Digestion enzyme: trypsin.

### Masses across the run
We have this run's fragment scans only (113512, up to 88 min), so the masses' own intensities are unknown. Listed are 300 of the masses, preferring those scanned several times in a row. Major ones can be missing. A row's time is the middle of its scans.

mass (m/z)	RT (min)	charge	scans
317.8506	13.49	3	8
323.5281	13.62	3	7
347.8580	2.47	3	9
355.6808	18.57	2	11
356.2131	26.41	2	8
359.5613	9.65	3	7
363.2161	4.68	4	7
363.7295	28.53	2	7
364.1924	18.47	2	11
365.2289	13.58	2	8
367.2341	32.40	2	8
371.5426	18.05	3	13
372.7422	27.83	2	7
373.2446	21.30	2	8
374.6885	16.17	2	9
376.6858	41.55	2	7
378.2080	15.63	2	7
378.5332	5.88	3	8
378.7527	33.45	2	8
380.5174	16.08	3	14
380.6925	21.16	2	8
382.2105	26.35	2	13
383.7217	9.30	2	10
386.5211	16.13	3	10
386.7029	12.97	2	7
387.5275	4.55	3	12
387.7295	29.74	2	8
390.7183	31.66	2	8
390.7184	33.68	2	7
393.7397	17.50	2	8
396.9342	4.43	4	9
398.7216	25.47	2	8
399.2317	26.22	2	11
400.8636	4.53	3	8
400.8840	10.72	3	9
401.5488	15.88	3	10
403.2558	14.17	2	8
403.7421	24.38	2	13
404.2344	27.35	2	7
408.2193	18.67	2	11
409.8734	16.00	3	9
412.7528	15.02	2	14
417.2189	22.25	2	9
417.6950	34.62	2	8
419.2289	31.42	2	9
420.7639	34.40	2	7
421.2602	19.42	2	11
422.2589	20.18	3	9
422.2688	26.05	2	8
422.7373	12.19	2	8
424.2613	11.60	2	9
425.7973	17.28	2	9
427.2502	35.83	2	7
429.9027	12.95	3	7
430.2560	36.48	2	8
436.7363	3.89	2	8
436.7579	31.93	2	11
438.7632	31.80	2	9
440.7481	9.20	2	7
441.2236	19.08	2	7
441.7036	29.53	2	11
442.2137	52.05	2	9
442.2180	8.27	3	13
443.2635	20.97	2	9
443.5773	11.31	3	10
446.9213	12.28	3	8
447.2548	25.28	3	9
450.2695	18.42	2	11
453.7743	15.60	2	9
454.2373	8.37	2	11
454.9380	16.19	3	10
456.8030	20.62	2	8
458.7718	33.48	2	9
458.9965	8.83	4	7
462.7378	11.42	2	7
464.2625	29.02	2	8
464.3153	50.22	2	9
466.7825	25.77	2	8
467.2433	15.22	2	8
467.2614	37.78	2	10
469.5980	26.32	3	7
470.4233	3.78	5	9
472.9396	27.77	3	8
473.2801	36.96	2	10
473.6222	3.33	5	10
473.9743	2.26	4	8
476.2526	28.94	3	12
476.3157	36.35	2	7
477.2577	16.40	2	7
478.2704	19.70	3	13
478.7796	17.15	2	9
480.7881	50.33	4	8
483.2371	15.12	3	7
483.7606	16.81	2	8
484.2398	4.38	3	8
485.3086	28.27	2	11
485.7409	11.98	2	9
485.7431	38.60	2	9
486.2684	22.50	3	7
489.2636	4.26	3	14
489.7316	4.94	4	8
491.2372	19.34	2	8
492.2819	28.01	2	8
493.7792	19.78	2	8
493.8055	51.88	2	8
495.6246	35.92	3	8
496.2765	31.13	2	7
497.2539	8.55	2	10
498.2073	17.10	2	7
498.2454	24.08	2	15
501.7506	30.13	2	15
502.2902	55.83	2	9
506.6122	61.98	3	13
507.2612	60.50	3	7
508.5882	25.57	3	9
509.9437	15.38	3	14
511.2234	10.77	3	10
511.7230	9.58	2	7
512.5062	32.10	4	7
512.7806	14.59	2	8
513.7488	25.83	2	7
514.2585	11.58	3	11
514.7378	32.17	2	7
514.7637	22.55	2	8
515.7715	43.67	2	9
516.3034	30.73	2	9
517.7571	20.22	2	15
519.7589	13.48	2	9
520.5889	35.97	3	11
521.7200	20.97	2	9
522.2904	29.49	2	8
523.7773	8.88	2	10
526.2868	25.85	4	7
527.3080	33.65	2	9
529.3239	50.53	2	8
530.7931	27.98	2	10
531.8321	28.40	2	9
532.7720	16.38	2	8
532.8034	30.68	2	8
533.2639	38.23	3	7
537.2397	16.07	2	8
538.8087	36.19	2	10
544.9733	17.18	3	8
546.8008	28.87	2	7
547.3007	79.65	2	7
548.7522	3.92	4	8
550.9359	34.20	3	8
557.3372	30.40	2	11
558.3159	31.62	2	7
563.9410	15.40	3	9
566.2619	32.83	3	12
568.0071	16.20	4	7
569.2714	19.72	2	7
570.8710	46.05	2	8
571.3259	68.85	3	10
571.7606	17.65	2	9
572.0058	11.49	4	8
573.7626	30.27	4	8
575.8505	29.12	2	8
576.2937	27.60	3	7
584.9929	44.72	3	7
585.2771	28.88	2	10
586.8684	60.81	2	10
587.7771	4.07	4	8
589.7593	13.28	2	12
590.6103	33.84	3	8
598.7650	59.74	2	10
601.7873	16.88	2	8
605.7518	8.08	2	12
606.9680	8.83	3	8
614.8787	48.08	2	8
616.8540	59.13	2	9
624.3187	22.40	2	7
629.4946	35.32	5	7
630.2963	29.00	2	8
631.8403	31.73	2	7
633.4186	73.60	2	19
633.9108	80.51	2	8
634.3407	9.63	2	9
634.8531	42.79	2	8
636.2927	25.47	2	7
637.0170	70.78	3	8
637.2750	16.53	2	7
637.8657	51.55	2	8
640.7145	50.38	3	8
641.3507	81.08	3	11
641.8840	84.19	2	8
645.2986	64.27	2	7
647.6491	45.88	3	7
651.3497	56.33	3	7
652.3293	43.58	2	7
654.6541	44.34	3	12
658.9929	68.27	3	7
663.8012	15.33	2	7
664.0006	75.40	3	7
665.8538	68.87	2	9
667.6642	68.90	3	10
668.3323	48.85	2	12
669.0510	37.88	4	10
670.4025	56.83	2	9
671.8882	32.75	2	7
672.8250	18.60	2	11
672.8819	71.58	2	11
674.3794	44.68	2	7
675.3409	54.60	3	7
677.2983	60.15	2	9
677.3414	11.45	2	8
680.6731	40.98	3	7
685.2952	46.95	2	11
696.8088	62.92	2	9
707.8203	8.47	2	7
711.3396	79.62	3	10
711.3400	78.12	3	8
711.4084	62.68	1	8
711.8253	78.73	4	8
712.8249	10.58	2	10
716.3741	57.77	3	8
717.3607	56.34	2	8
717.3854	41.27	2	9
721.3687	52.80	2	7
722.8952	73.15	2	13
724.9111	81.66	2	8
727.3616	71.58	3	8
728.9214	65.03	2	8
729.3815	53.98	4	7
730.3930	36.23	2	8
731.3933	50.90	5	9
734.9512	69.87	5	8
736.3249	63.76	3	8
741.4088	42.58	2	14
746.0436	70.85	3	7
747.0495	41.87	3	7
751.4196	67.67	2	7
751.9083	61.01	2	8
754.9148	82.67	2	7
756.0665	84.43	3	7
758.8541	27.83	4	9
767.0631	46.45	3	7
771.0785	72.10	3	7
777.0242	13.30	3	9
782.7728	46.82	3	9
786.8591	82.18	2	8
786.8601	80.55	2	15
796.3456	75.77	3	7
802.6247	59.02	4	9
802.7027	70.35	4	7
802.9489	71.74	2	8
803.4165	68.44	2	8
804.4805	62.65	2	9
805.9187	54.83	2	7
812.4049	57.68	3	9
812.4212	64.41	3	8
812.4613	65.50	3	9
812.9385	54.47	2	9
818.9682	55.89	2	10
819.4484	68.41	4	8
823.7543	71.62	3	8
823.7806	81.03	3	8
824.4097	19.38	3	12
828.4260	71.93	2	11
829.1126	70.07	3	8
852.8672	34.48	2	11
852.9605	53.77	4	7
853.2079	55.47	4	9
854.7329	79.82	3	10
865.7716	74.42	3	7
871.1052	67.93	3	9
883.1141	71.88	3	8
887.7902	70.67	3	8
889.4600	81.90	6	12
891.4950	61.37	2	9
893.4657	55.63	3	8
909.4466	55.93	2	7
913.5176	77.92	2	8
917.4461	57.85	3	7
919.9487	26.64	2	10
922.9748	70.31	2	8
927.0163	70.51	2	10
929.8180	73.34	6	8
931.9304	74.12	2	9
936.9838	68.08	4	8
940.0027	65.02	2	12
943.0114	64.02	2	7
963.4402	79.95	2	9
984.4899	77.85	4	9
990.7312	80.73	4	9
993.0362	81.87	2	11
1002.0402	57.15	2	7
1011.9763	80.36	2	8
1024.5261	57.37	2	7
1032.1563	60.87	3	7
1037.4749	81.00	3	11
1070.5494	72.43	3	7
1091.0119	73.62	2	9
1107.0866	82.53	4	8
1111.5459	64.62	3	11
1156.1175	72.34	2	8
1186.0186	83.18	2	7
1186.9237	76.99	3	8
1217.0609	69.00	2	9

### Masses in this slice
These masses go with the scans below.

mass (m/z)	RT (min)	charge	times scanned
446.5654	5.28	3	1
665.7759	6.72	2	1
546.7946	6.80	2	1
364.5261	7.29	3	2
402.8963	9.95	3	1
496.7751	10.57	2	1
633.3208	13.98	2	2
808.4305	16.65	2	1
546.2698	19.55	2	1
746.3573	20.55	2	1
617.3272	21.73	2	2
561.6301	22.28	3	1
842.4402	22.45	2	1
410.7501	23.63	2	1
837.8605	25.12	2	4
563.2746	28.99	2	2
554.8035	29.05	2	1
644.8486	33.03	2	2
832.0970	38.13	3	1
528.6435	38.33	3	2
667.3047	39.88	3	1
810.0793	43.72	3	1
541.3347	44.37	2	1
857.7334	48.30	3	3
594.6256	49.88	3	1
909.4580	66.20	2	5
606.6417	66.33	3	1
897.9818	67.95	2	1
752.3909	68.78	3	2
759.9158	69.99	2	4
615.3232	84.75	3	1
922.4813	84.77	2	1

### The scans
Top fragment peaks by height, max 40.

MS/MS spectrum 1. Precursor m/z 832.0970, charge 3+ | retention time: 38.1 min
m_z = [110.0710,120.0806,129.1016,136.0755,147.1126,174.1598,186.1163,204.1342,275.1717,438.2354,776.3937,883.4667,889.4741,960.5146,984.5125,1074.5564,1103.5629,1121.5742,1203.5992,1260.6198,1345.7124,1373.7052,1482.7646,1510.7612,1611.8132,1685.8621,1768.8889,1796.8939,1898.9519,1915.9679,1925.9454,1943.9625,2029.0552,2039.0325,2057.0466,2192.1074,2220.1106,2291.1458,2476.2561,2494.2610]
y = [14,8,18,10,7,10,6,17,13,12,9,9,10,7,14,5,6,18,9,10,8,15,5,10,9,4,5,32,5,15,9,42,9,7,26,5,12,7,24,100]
Peptide: LREETFIANEGLHTGQFIYAGK
Confidence: 99%
Peak labels: 147.1126 = y1 +K, 204.1342 = y2 +G, 275.1717 = y3 +A, 438.2354 = y4 +Y, 883.4667 = y8, 984.5125 = y9 +T, 1121.5742 = y10 +H, 776.3937 = b6, 889.4741 = b7 +I, 960.5146 = b8 +A, 1074.5564 = b9 +N, 1203.5992 = b10 +E, 1260.6198 = b11 +G, 1373.7052 = b12 +L, 1510.7612 = b13 +H, 1611.8132 = b14 +T, 1796.8939 = b16 +GQ, 1943.9625 = b17 +F, 2057.0466 = b18 +I, 2220.1106 = b19 +Y, 2291.1458 = b20 +A, 129.1016 = y1-H2O, 1103.5629 = y10-H2O, 1925.9454 = b17-H2O, 2039.0325 = b18-H2O, 1345.7124 = a12, 1482.7646 = a13, 1768.8889 = a16, 1915.9679 = a17, 2029.0552 = a18, 2192.1074 = a19, 2494.2610 = prec, 110.0710 = imm(H), 120.0806 = imm(F), 136.0755 = imm(Y)

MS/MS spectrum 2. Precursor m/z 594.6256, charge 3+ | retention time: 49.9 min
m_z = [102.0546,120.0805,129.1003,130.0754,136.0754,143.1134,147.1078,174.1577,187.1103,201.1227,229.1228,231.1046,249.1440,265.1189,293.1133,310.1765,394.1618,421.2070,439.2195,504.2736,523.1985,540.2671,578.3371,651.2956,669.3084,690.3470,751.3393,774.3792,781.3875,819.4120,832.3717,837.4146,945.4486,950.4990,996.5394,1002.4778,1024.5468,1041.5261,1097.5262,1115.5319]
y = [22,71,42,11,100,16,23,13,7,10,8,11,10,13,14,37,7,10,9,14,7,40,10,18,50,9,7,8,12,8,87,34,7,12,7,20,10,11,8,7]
Peptide: FKDIFEGLYETEYK
Confidence: 99%
Peak labels: 310.1765 = y2 +YK, 439.2195 = y3 +E, 540.2671 = y4 +T, 669.3084 = y5 +E, 832.3717 = y6 +Y, 945.4486 = y7 +L, 1002.4778 = y8 +G, 837.4146 = b7, 950.4990 = b8 +L, 421.2070 = y3-H2O, 651.2956 = y5-H2O, 130.0754 = b2-NH3(2+), 265.1189 = internal-YE-CO, 293.1133 = internal-YE, 394.1618 = internal-YET, 102.0546 = imm(E), 120.0805 = imm(F), 136.0754 = imm(Y)

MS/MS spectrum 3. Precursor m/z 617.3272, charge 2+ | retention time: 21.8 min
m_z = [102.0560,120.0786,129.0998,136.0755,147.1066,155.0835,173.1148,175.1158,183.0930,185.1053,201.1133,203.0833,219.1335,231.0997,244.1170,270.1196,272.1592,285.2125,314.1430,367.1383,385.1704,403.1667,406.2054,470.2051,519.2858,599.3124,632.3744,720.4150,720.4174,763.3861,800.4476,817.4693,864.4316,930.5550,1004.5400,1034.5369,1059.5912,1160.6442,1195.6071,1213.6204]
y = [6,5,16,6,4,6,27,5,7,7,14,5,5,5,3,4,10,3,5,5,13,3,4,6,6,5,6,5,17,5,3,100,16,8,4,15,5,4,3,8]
Peptide: QDENLLLSSGR isolated at M+2
Confidence: 50%
Alternative assignments: other - 50%
Peak labels: 175.1158 = y1 +R, 406.2054 = y4 +SSG, 519.2858 = y5 +L, 632.3744 = y6 +L, 102.0560 = imm(E)

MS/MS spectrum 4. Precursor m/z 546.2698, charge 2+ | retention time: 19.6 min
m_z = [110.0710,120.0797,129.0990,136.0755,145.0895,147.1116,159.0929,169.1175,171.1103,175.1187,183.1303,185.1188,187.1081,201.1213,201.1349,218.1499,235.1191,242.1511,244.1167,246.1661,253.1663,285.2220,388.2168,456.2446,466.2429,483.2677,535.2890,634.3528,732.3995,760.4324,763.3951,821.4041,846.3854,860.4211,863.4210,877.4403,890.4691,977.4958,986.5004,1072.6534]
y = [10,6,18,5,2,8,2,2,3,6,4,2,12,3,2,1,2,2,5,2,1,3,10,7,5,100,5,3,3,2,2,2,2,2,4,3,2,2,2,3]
Peptide: DVNEVFPGSK
Confidence: 90%
Peak labels: 147.1116 = y1 +K, 388.2168 = y4 +PGS, 535.2890 = y5 +F, 634.3528 = y6 +V, 763.3951 = y7 +E, 877.4403 = y8 +N, 860.4211 = y8-NH3, 187.1081 = a2, 120.0797 = imm(F)

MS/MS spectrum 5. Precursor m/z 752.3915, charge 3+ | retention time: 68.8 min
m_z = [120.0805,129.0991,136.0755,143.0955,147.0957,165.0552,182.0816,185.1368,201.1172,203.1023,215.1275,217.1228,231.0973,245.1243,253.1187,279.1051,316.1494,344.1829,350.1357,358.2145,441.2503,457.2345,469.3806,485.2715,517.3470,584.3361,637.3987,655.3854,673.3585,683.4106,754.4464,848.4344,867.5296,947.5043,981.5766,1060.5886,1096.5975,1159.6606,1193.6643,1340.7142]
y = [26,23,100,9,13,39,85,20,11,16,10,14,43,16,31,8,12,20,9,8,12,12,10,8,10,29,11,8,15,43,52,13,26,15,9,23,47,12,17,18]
Peptide: KNIEVVAINDPFITVDYAAY
Confidence: 99%
Peak labels: 182.0816 = y1 +Y, 253.1187 = y2 +A, 485.2715 = b4, 584.3361 = b5 +V, 683.4106 = b6 +V, 754.4464 = b7 +A, 867.5296 = b8 +I, 981.5766 = b9 +N, 1096.5975 = b10 +D, 1193.6643 = b11 +P, 1340.7142 = b12 +F, 316.1494 = internal-TVD, 350.1357 = internal-DYA, 358.2145 = internal-PFI, 673.3585 = internal-PFITVD, 120.0805 = imm(F), 136.0755 = imm(Y)

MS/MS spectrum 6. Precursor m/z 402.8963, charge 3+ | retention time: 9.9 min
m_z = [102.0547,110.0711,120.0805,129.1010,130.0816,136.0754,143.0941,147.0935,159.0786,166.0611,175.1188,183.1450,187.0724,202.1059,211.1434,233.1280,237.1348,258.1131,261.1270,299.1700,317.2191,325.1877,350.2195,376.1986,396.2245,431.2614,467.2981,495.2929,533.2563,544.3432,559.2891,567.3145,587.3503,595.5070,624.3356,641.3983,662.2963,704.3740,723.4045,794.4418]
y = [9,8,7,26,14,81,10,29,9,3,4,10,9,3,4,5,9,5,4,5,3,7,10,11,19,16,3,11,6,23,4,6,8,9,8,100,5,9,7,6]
Peptide: LIDAAVEYGKK
Confidence: 90%
Peak labels: 495.2929 = y4, 624.3356 = y5 +E, 723.4045 = y6 +V, 794.4418 = y7 +A, 129.1010 = y1-H2O, 102.0547 = imm(E), 136.0754 = imm(Y)

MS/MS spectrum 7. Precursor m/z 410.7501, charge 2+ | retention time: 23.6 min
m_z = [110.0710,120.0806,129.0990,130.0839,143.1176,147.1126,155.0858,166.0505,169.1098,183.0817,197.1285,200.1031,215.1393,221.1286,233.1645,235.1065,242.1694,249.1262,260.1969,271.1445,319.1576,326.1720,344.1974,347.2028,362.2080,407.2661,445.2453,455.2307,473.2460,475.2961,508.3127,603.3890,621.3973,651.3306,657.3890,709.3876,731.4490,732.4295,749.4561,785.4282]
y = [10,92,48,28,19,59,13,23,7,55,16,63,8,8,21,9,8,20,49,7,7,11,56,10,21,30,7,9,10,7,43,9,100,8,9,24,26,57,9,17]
Peptide: AQLTFIK
Confidence: 99%
Peak labels: 147.1126 = y1 +K, 260.1969 = y2 +I, 407.2661 = y3 +F, 508.3127 = y4 +T, 621.3973 = y5 +L, 749.4561 = y6 +Q, 200.1031 = b2 +AQ, 130.0839 = y1-NH3, 603.3890 = y5-H2O, 731.4490 = y6-H2O, 732.4295 = y6-NH3, 197.1285 = internal-LT-H2O, 215.1393 = internal-LT, 344.1974 = internal-LTF-H2O, 362.2080 = internal-LTF, 120.0806 = imm(F)

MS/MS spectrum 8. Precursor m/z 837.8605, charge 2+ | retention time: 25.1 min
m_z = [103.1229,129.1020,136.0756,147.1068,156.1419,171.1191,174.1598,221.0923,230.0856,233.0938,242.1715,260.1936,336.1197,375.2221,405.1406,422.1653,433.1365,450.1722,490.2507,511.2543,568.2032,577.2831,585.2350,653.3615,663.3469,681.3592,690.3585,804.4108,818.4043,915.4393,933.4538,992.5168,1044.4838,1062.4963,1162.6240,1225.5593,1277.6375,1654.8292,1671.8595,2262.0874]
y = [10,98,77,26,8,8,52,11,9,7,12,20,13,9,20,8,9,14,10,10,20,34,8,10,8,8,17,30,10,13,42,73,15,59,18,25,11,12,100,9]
Peptide: YGDNYEENLSDDIK
Confidence: 99%
Peak labels: 260.1936 = y2 +IK, 375.2221 = y3 +D, 490.2507 = y4 +D, 577.2831 = y5 +S, 804.4108 = y7 +NL, 933.4538 = y8 +E, 1062.4963 = y9 +E, 1225.5593 = y10 +Y, 221.0923 = b2 +YG, 336.1197 = b3 +D, 129.1020 = y1-H2O, 915.4393 = y8-H2O, 1044.4838 = y9-H2O, 433.1365 = b4-NH3, 136.0756 = imm(Y)

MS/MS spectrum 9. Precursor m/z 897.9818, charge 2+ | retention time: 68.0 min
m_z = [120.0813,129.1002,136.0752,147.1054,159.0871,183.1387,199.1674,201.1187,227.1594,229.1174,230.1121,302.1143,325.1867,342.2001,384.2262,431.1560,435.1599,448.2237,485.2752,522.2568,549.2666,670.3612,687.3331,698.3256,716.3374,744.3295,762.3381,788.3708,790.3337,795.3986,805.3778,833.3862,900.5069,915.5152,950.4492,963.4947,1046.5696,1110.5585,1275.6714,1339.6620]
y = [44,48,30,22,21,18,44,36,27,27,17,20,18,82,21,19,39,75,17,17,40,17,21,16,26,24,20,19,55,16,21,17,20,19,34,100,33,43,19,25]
Peptide: no reliable match

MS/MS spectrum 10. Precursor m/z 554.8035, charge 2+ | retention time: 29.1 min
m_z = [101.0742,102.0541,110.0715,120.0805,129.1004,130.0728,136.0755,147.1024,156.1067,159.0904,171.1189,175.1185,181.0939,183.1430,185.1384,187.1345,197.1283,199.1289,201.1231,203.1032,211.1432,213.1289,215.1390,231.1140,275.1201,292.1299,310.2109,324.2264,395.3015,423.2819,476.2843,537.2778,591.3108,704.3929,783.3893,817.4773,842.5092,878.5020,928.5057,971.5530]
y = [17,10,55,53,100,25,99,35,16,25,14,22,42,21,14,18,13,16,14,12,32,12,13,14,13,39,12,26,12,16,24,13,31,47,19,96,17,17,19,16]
Peptide: YQLIDSTLR
Confidence: 99%
Peak labels: 175.1185 = y1 +R, 476.2843 = y4 +STL, 591.3108 = y5 +D, 704.3929 = y6 +I, 817.4773 = y7 +L, 292.1299 = b2 +YQ, 928.5057 = y8-NH3, 136.0755 = imm(Y)

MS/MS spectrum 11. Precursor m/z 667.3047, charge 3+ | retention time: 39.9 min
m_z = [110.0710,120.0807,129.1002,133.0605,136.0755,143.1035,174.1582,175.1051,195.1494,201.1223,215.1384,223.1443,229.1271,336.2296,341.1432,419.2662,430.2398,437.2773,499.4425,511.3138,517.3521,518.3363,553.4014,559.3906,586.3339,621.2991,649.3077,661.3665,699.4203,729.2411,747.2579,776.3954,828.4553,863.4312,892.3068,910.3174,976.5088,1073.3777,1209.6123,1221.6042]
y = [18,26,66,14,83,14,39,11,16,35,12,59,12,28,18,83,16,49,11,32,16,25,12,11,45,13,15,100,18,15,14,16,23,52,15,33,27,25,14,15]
Peptide: HDEDYSYYVELGVGTPR
Confidence: 90%
Peak labels: 430.2398 = y4, 586.3339 = y6 +GV, 699.4203 = y7 +L, 828.4553 = y8 +E, 747.2579 = b6, 910.3174 = b7 +Y, 1073.3777 = b8 +Y, 729.2411 = b6-H2O, 892.3068 = b7-H2O, 110.0710 = imm(H), 136.0755 = imm(Y)

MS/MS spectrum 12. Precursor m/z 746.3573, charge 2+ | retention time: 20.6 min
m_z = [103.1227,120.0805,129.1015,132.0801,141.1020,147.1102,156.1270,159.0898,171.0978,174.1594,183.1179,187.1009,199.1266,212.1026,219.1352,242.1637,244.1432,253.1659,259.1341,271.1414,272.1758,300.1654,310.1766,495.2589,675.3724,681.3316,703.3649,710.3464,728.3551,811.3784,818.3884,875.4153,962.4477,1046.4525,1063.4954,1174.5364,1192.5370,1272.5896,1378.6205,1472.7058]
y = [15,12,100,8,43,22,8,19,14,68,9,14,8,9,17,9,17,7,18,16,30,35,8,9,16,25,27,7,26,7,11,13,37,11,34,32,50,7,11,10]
Peptide: LWETSGHWANYK
Confidence: 99%
Peak labels: 147.1102 = y1 +K, 310.1766 = y2 +Y, 495.2589 = y4 +AN, 681.3316 = y5 +W, 818.3884 = y6 +H, 875.4153 = y7 +G, 962.4477 = y8 +S, 1063.4954 = y9 +T, 1192.5370 = y10 +E, 1378.6205 = y11 +W, 300.1654 = b2 +LW, 811.3784 = b7, 129.1015 = y1-H2O, 1046.4525 = y9-NH3, 1174.5364 = y10-H2O, 272.1758 = a2, 159.0898 = imm(W)

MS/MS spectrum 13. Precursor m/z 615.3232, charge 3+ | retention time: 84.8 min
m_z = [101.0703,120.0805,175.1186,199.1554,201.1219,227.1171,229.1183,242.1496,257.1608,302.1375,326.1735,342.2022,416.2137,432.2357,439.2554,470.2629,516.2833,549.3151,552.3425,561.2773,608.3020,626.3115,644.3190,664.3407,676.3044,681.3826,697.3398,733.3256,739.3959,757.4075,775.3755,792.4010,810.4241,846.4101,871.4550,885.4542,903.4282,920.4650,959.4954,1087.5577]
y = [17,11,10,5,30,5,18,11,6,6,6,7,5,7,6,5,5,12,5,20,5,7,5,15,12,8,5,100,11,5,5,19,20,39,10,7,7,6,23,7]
Peptide: DLLQSSIQLIGDEAWR
Confidence: 99%
Peak labels: 175.1186 = y1 +R, 432.2357 = y3 +AW, 561.2773 = y4 +E, 676.3044 = y5 +D, 733.3256 = y6 +G, 846.4101 = y7 +I, 959.4954 = y8 +L, 1087.5577 = y9 +Q, 229.1183 = b2 +DL, 342.2022 = b3 +L, 470.2629 = b4 +Q, 644.3190 = b6 +SS, 757.4075 = b7 +I, 626.3115 = b6-H2O, 739.3959 = b7-H2O, 201.1219 = a2, 242.1496 = internal-LQ, 416.2137 = internal-LQSS, 101.0703 = imm(Q)

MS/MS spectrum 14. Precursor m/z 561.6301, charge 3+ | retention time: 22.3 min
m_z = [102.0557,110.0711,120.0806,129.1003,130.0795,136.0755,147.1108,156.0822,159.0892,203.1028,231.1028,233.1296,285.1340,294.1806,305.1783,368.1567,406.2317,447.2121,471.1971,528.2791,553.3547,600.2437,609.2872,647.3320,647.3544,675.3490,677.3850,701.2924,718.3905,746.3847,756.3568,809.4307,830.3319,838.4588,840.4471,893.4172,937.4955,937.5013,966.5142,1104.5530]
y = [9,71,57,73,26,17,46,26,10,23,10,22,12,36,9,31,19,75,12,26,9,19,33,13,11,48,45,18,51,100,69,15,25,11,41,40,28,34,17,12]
Peptide: LREEFAPYGTITSAK
Confidence: 99%
Peak labels: 147.1108 = y1 +K, 406.2317 = y4 +TSA, 677.3850 = y7 +GTI, 840.4471 = y8 +Y, 937.5013 = y9 +P, 528.2791 = b4, 675.3490 = b5 +F, 746.3847 = b6 +A, 647.3544 = a5, 718.3905 = a6, 102.0557 = imm(E), 120.0806 = imm(F), 136.0755 = imm(Y)

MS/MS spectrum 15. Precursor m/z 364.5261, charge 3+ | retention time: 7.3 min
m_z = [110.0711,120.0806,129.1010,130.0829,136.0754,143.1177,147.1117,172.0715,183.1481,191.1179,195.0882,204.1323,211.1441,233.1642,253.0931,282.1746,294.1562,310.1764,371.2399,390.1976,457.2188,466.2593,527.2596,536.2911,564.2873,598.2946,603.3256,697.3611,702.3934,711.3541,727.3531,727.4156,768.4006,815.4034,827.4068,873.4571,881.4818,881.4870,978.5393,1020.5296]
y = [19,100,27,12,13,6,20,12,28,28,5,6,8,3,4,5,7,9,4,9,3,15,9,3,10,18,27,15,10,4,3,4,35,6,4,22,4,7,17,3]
Peptide: AFGNVHGVYK
Confidence: 99%
Peak labels: 147.1117 = y1 +K, 310.1764 = y2 +Y, 603.3256 = y5 +HGV, 702.3934 = y6 +V, 873.4571 = y8 +GN, 1020.5296 = y9 +F, 129.1010 = y1-H2O, 191.1179 = a2, 172.0715 = internal-GN, 195.0882 = internal-HG, 294.1562 = internal-VHG, 457.2188 = internal-HGVY, 110.0711 = imm(H), 120.0806 = imm(F), 136.0754 = imm(Y)

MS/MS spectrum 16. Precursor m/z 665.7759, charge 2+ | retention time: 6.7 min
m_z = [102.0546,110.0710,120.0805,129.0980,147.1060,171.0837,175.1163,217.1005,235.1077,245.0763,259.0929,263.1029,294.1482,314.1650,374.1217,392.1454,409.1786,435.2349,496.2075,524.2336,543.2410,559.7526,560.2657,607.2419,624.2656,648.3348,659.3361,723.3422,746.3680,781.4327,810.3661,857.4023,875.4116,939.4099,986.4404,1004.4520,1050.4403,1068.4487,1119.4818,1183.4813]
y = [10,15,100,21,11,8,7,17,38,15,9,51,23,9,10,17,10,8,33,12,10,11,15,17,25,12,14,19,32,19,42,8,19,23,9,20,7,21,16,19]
Peptide: FDEESVQSDM(ox)K
Confidence: 99%
Peak labels: 294.1482 = y2 +M(ox)K, 409.1786 = y3 +D, 496.2075 = y4 +S, 624.2656 = y5 +Q, 810.3661 = y7 +SV, 939.4099 = y8 +E, 1068.4487 = y9 +E, 1183.4813 = y10 +D, 263.1029 = b2 +FD, 392.1454 = b3 +E, 560.2657 = y5-CH4SO, 607.2419 = y5-NH3, 659.3361 = y6-CH4SO, 746.3680 = y7-CH4SO, 875.4116 = y8-CH4SO, 1004.4520 = y9-CH4SO, 1050.4403 = y9-H2O, 1119.4818 = y10-CH4SO, 235.1077 = a2, 245.0763 = internal-DE, 259.0929 = internal-EE, 374.1217 = internal-DEE, 102.0546 = imm(E), 120.0805 = imm(F)

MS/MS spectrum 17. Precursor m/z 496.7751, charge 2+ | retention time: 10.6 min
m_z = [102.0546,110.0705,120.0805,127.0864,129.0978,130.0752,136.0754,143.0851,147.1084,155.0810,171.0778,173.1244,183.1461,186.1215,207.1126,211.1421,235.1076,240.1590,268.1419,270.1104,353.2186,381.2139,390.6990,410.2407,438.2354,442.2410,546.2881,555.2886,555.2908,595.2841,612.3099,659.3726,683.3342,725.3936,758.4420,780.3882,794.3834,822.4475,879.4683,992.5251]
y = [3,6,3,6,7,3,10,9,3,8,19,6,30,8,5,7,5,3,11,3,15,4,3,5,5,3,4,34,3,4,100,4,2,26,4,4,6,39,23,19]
Peptide: YAVIVQDGK
Confidence: 90%
Peak labels: 546.2881 = y5, 659.3726 = y6 +I, 758.4420 = y7 +V, 235.1076 = b2 +YA, 207.1126 = a2, 136.0754 = imm(Y)

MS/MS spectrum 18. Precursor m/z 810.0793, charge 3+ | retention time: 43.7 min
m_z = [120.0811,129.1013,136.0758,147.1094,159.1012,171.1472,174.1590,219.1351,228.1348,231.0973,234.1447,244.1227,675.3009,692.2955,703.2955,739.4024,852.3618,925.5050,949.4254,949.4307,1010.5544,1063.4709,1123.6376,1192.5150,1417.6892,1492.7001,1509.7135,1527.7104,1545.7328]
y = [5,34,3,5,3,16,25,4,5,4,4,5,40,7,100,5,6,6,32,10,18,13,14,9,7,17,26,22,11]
Peptide: VVSVGKPVDEILENPSSEEWSK
Confidence: 90%
Peak labels: 234.1447 = y2 +SK, 949.4254 = y8, 1063.4709 = y9 +N, 1192.5150 = y10 +E, 1010.5544 = b10, 1123.6376 = b11 +I, 129.1013 = y1-H2O, 171.1472 = a2

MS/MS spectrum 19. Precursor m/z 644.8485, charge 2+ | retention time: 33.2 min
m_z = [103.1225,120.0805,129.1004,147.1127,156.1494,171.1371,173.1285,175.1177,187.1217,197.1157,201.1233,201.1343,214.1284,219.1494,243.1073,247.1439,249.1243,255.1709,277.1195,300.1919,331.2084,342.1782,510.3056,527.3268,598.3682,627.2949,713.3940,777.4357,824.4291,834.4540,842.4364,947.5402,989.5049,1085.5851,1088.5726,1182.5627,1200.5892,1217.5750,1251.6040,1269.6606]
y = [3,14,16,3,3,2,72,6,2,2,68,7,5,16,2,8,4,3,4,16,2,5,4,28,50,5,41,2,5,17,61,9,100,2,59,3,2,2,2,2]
Peptide: TVVFEDAPVGVR
Confidence: 99%
Peak labels: 175.1177 = y1 +R, 331.2084 = y3 +GV, 527.3268 = y5 +PV, 598.3682 = y6 +A, 713.3940 = y7 +D, 842.4364 = y8 +E, 989.5049 = y9 +F, 1088.5726 = y10 +V, 201.1233 = b2 +TV, 300.1919 = b3 +V, 510.3056 = y5-NH3, 824.4291 = y8-H2O, 173.1285 = a2, 219.1494 = internal-VF-CO, 247.1439 = internal-VF, 249.1243 = internal-FE-CO, 277.1195 = internal-FE, 120.0805 = imm(F)

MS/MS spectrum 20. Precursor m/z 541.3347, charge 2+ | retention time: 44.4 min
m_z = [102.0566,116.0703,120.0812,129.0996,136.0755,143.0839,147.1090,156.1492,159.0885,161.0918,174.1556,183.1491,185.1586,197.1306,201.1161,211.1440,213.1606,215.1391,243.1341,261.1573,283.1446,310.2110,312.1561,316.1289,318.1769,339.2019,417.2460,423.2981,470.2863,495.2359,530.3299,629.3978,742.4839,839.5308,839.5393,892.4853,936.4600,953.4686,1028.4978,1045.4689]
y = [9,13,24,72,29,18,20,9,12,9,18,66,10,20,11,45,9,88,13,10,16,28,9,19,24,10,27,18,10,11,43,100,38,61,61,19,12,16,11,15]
Peptide: ELPIVLVGNK
Confidence: 50%
Alternative assignments: EIPLVLVGNK - 50%
Leucine and isoleucine cannot be told apart here.
Peak labels, taking the likeliest candidate: 261.1573 = y2 +NK, 318.1769 = y3 +G, 417.2460 = y4 +V, 530.3299 = y5 +L, 629.3978 = y6 +V, 742.4839 = y7 +I, 839.5308 = y8 +P, 243.1341 = b2 +EL, 102.0566 = a1, 215.1391 = a2, 310.2110 = internal-PIV, 423.2981 = internal-LPIV

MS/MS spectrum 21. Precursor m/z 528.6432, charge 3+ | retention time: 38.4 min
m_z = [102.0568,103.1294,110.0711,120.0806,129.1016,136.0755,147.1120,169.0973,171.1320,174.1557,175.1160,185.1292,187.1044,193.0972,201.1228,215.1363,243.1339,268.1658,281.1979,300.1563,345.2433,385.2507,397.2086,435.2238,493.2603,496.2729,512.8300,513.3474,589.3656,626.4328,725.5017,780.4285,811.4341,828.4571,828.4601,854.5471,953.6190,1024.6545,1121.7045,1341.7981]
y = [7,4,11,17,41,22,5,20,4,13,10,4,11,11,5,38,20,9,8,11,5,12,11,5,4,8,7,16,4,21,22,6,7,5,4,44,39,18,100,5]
Peptide: LEGYPAVEVIKPLR
Confidence: 99%
Peak labels: 175.1160 = y1 +R, 385.2507 = y3 +PL, 513.3474 = y4 +K, 626.4328 = y5 +I, 725.5017 = y6 +V, 854.5471 = y7 +E, 953.6190 = y8 +V, 1024.6545 = y9 +A, 512.8300 = y9(2+), 1121.7045 = y10 +P, 1341.7981 = y12 +GY, 243.1339 = b2 +LE, 300.1563 = b3 +G, 215.1363 = a2, 169.0973 = internal-PA, 268.1658 = internal-PAV, 397.2086 = internal-PAVE, 496.2729 = internal-PAVEV, 136.0755 = imm(Y)

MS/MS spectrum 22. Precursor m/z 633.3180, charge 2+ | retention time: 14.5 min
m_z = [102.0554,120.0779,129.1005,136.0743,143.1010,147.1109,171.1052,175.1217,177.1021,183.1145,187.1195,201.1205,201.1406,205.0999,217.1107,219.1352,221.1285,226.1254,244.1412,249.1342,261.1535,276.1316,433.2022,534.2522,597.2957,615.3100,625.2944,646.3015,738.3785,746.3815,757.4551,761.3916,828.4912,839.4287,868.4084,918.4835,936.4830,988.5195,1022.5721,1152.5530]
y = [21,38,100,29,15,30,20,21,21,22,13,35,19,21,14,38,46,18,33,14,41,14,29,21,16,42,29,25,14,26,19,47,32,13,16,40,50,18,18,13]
Peptide: ISEPTIGYGSNK
Confidence: 90%
Peak labels: 147.1109 = y1 +K, 261.1535 = y2 +N, 625.2944 = y6, 738.3785 = y7 +I, 839.4287 = y8 +T, 936.4830 = y9 +P, 1152.5530 = y11 +SE, 201.1205 = b2 +IS, 129.1005 = y1-H2O, 918.4835 = y9-H2O, 183.1145 = b2-H2O, 102.0554 = imm(E), 136.0743 = imm(Y)

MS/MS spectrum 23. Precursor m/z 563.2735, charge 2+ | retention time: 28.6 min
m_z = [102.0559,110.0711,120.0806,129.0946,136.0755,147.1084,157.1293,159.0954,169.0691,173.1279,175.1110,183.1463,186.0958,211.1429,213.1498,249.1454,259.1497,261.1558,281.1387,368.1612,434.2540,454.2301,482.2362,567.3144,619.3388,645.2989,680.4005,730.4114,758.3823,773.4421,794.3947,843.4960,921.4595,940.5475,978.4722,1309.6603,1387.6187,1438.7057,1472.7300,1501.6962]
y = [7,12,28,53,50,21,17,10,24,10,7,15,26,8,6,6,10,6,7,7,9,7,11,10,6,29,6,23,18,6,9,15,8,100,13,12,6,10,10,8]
Peptide: FGYLYGSYR
Confidence: 99%
Peak labels: 482.2362 = y4, 645.2989 = y5 +Y, 758.3823 = y6 +L, 921.4595 = y7 +Y, 978.4722 = y8 +G, 368.1612 = b3 +FGY, 120.0806 = imm(F), 136.0755 = imm(Y)

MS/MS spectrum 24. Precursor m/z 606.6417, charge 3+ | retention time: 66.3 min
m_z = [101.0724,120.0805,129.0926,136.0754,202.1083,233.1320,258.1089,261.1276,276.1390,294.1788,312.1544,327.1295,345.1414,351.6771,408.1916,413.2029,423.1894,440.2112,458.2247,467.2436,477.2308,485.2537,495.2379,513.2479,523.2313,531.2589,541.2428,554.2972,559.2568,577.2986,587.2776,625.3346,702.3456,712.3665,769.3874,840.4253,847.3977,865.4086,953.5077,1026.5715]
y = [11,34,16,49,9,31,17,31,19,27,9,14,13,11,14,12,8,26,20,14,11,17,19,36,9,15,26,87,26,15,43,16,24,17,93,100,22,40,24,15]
Peptide: QESLFPYLAGSAPYFK
Confidence: 99%
Peak labels: 294.1788 = y2 +FK, 554.2972 = y4 +PY, 625.3346 = y5 +A, 712.3665 = y6 +S, 769.3874 = y7 +G, 840.4253 = y8 +A, 953.5077 = y9 +L, 258.1089 = b2 +QE, 345.1414 = b3 +S, 458.2247 = b4 +L, 702.3456 = b6 +FP, 865.4086 = b7 +Y, 327.1295 = b3-H2O, 440.2112 = b4-H2O, 587.2776 = b5-H2O, 847.3977 = b7-H2O, 101.0724 = a1, 408.1916 = internal-FPY, 477.2308 = internal-ESLF, 120.0805 = imm(F), 136.0754 = imm(Y)

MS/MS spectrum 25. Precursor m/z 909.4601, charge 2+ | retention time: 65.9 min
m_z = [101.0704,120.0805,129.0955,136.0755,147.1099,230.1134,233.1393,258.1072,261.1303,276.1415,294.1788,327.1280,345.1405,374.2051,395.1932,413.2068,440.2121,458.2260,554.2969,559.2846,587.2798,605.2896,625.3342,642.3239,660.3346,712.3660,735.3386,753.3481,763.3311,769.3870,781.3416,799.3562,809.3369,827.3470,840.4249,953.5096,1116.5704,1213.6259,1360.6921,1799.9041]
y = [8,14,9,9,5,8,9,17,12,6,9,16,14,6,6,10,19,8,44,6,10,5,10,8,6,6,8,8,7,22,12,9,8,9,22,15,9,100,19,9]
The same neutral mass as scan 24, in a different charge state and at about the same time. Shared peaks include scan 24's b4, y2, y4, y5, y6, y7, y8 and y9.
Peptide: QESLFPYLAGSAPYFK
Confidence: 99%
Peak labels: 294.1788 = y2 +FK, 554.2969 = y4 +PY, 625.3342 = y5 +A, 712.3660 = y6 +S, 769.3870 = y7 +G, 840.4249 = y8 +A, 953.5096 = y9 +L, 1116.5704 = y10 +Y, 1213.6259 = y11 +P, 1360.6921 = y12 +F, 258.1072 = b2 +QE, 345.1405 = b3 +S, 458.2260 = b4 +L, 605.2896 = b5 +F, 327.1280 = b3-H2O, 440.2121 = b4-H2O, 587.2798 = b5-H2O, 101.0704 = a1, 230.1134 = a2, 374.2051 = internal-PYL, 120.0805 = imm(F), 136.0755 = imm(Y)

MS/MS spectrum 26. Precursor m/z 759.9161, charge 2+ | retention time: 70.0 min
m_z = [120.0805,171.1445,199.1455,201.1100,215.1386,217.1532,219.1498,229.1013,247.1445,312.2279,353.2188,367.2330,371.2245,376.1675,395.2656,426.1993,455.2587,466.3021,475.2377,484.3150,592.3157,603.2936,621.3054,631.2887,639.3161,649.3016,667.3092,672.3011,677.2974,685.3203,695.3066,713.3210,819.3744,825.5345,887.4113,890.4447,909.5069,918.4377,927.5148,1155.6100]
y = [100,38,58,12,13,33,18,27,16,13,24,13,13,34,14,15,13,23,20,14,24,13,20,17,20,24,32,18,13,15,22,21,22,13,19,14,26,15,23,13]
Peptide: VVITAPSSTAPMFVV
Confidence: 90%
Peak labels: 217.1532 = y2 +VV, 592.3157 = y5 +PMF, 199.1455 = b2 +VV, 312.2279 = b3 +I, 484.3150 = b5 +TA, 927.5148 = b10, 1155.6100 = b12 +PM, 395.2656 = b4-H2O, 466.3021 = b5-H2O, 909.5069 = b10-H2O, 376.1675 = internal-PMF, 475.2377 = internal-PMFV, 120.0805 = imm(F)

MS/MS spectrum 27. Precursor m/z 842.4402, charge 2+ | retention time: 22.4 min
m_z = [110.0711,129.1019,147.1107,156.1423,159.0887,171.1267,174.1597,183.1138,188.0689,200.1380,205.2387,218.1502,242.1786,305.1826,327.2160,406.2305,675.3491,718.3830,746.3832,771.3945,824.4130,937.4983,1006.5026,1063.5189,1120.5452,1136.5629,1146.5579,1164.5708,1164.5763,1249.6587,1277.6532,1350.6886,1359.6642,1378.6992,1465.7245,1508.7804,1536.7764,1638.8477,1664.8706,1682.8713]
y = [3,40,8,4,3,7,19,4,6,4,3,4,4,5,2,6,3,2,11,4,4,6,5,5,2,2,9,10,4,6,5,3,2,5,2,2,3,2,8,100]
Peptide: LREEFAPYGTITSAK isolated at M+1
Confidence: 99%
Peak labels: 147.1107 = y1 +K, 218.1502 = y2 +A, 305.1826 = y3 +S, 406.2305 = y4 +T, 937.4983 = y9, 675.3491 = b5, 746.3832 = b6 +A, 1006.5026 = b8 +PY, 1063.5189 = b9 +G, 1164.5708 = b10 +T, 1277.6532 = b11 +I, 1378.6992 = b12 +T, 1465.7245 = b13 +S, 1536.7764 = b14 +A, 129.1019 = y1-H2O, 200.1380 = y2-H2O, 1146.5579 = b10-H2O, 1249.6587 = a11, 1508.7804 = a14, 1682.8713 = prec

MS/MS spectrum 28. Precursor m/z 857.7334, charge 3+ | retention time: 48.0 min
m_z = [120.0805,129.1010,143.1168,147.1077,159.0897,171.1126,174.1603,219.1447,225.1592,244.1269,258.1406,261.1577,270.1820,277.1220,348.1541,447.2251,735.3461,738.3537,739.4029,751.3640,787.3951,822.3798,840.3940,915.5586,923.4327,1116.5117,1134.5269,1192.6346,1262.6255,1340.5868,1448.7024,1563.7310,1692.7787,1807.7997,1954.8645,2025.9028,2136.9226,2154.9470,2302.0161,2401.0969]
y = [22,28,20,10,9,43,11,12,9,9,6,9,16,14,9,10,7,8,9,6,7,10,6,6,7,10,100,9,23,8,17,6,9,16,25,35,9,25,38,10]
Peptide: VAVFEAFDEDWKPNTSGTSDVEK
Confidence: 99%
Peak labels: 735.3461 = y7, 822.3798 = y8 +S, 923.4327 = y9 +T, 1134.5269 = y11 +PN, 1262.6255 = y12 +K, 1448.7024 = y13 +W, 1563.7310 = y14 +D, 1692.7787 = y15 +E, 1807.7997 = y16 +D, 1954.8645 = y17 +F, 2025.9028 = y18 +A, 2154.9470 = y19 +E, 2302.0161 = y20 +F, 2401.0969 = y21 +V, 171.1126 = b2 +VA, 270.1820 = b3 +V, 129.1010 = y1-H2O, 1116.5117 = y11-H2O, 2136.9226 = y19-H2O, 143.1168 = a2, 348.1541 = internal-FEA, 447.2251 = internal-AVFE, 120.0805 = imm(F), 159.0897 = imm(W)

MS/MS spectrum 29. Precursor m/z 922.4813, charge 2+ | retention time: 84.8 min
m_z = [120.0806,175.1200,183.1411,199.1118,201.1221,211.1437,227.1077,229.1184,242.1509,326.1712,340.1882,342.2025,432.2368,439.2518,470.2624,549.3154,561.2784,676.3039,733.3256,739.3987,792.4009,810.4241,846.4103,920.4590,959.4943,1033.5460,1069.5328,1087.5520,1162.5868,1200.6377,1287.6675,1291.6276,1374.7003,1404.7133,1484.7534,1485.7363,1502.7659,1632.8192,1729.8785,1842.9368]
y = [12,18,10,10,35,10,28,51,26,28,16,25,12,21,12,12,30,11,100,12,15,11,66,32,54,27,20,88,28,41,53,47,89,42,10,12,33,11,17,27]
Same neutral mass as scan 13, at another charge and at about the same time. Recurring here: that scan's y1, y3, y4, y5, y6, y7, y8 and y9.
Peptide: DLLQSSIQLIGDEAWR
Confidence: 99%
Peak labels: 175.1200 = y1 +R, 432.2368 = y3 +AW, 561.2784 = y4 +E, 676.3039 = y5 +D, 733.3256 = y6 +G, 846.4103 = y7 +I, 959.4943 = y8 +L, 1087.5520 = y9 +Q, 1200.6377 = y10 +I, 1287.6675 = y11 +S, 1374.7003 = y12 +S, 1502.7659 = y13 +Q, 229.1184 = b2 +DL, 342.2025 = b3 +L, 470.2624 = b4 +Q, 1069.5328 = y9-H2O, 1484.7534 = y13-H2O, 1485.7363 = y13-NH3, 739.3987 = b7-H2O, 201.1221 = a2, 242.1509 = internal-LQ

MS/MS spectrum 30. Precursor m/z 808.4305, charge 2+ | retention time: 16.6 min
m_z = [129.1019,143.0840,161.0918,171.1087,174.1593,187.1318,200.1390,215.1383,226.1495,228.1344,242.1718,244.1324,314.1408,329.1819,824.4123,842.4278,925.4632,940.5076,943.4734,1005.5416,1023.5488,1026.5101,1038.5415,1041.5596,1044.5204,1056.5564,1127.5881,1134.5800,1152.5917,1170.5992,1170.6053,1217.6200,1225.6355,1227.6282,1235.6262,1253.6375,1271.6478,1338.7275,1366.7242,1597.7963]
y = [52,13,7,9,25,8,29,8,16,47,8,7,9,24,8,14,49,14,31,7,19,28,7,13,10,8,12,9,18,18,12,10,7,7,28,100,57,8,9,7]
Peptide: NLTPKPTSTTETIAAA
Confidence: 90%
Peak labels: 161.0918 = y2 +AA, 228.1344 = b2 +NL, 329.1819 = b3 +T, 940.5076 = b9, 1041.5596 = b10 +T, 1170.5992 = b11 +E, 1271.6478 = b12 +T, 1044.5204 = y11-H2O, 1023.5488 = b10-H2O, 1152.5917 = b11-H2O, 1253.6375 = b12-H2O, 1366.7242 = b13-H2O, 200.1390 = a2, 215.1383 = internal-LT

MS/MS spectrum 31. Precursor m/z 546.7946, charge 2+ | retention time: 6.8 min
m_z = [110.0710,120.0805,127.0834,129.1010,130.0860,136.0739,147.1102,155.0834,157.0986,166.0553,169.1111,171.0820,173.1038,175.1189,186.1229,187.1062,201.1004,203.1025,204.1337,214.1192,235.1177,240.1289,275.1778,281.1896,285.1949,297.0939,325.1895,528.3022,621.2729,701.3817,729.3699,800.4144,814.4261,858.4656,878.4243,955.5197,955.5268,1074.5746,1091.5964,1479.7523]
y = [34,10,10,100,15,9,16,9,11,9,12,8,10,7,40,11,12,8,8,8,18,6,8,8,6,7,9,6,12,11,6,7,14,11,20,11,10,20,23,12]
Peptide: HPGLGDGIAAGK
Confidence: 90%
Peak labels: 147.1102 = y1 +K, 204.1337 = y2 +G, 858.4656 = y10, 955.5197 = y11 +P, 235.1177 = b2 +HP, 129.1010 = y1-H2O, 130.0860 = y1-NH3, 186.1229 = y2-H2O, 187.1062 = y2-NH3, 729.3699 = b8-H2O, 110.0710 = imm(H)

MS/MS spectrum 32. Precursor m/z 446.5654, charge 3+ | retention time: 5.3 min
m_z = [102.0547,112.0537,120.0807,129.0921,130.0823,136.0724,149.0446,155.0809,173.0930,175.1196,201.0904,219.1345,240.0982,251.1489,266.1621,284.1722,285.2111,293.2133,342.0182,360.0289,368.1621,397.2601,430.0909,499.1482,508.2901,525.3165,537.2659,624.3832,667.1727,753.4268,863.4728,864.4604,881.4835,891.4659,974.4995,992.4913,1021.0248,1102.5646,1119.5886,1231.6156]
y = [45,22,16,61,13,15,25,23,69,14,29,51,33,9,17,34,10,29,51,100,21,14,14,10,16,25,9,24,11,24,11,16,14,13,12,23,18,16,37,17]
Peptide: AEQQQEVQIHK
Confidence: 99%
Peak labels: 284.1722 = y2 +HK, 397.2601 = y3 +I, 525.3165 = y4 +Q, 624.3832 = y5 +V, 753.4268 = y6 +E, 881.4835 = y7 +Q, 201.0904 = b2 +AE, 266.1621 = y2-H2O, 508.2901 = y4-NH3, 863.4728 = y7-H2O, 864.4604 = y7-NH3, 1119.5886 = y9-H2O, 173.0930 = a2, 102.0547 = imm(E)

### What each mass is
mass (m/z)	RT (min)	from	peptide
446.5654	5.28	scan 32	AEQQQEVQIHK
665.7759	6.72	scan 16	FDEESVQSDM(ox)K
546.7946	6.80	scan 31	HPGLGDGIAAGK
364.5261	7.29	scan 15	AFGNVHGVYK
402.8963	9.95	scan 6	LIDAAVEYGKK
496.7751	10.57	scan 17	YAVIVQDGK
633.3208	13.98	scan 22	ISEPTIGYGSNK
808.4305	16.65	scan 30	NLTPKPTSTTETIAAA
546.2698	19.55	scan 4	DVNEVFPGSK
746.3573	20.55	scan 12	LWETSGHWANYK
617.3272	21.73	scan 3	QDENLLLSSGR isolated at M+2 (uncertain)
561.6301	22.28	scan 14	LREEFAPYGTITSAK
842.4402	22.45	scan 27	LREEFAPYGTITSAK isolated at M+1
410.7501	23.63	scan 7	AQLTFIK
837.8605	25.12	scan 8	YGDNYEENLSDDIK
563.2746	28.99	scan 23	FGYLYGSYR
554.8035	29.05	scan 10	YQLIDSTLR
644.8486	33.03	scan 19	TVVFEDAPVGVR
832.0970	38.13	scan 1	LREETFIANEGLHTGQFIYAGK
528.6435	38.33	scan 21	LEGYPAVEVIKPLR
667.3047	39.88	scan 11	HDEDYSYYVELGVGTPR
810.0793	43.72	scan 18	VVSVGKPVDEILENPSSEEWSK
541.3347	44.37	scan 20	ELPIVLVGNK (I or L uncertain)
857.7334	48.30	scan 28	VAVFEAFDEDWKPNTSGTSDVEK
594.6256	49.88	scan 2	FKDIFEGLYETEYK
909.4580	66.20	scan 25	QESLFPYLAGSAPYFK
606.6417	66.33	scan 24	QESLFPYLAGSAPYFK
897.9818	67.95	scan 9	no label
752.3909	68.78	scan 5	KNIEVVAINDPFITVDYAAY
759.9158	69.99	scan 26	VVITAPSSTAPMFVV
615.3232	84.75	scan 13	DLLQSSIQLIGDEAWR
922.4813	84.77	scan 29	DLLQSSIQLIGDEAWR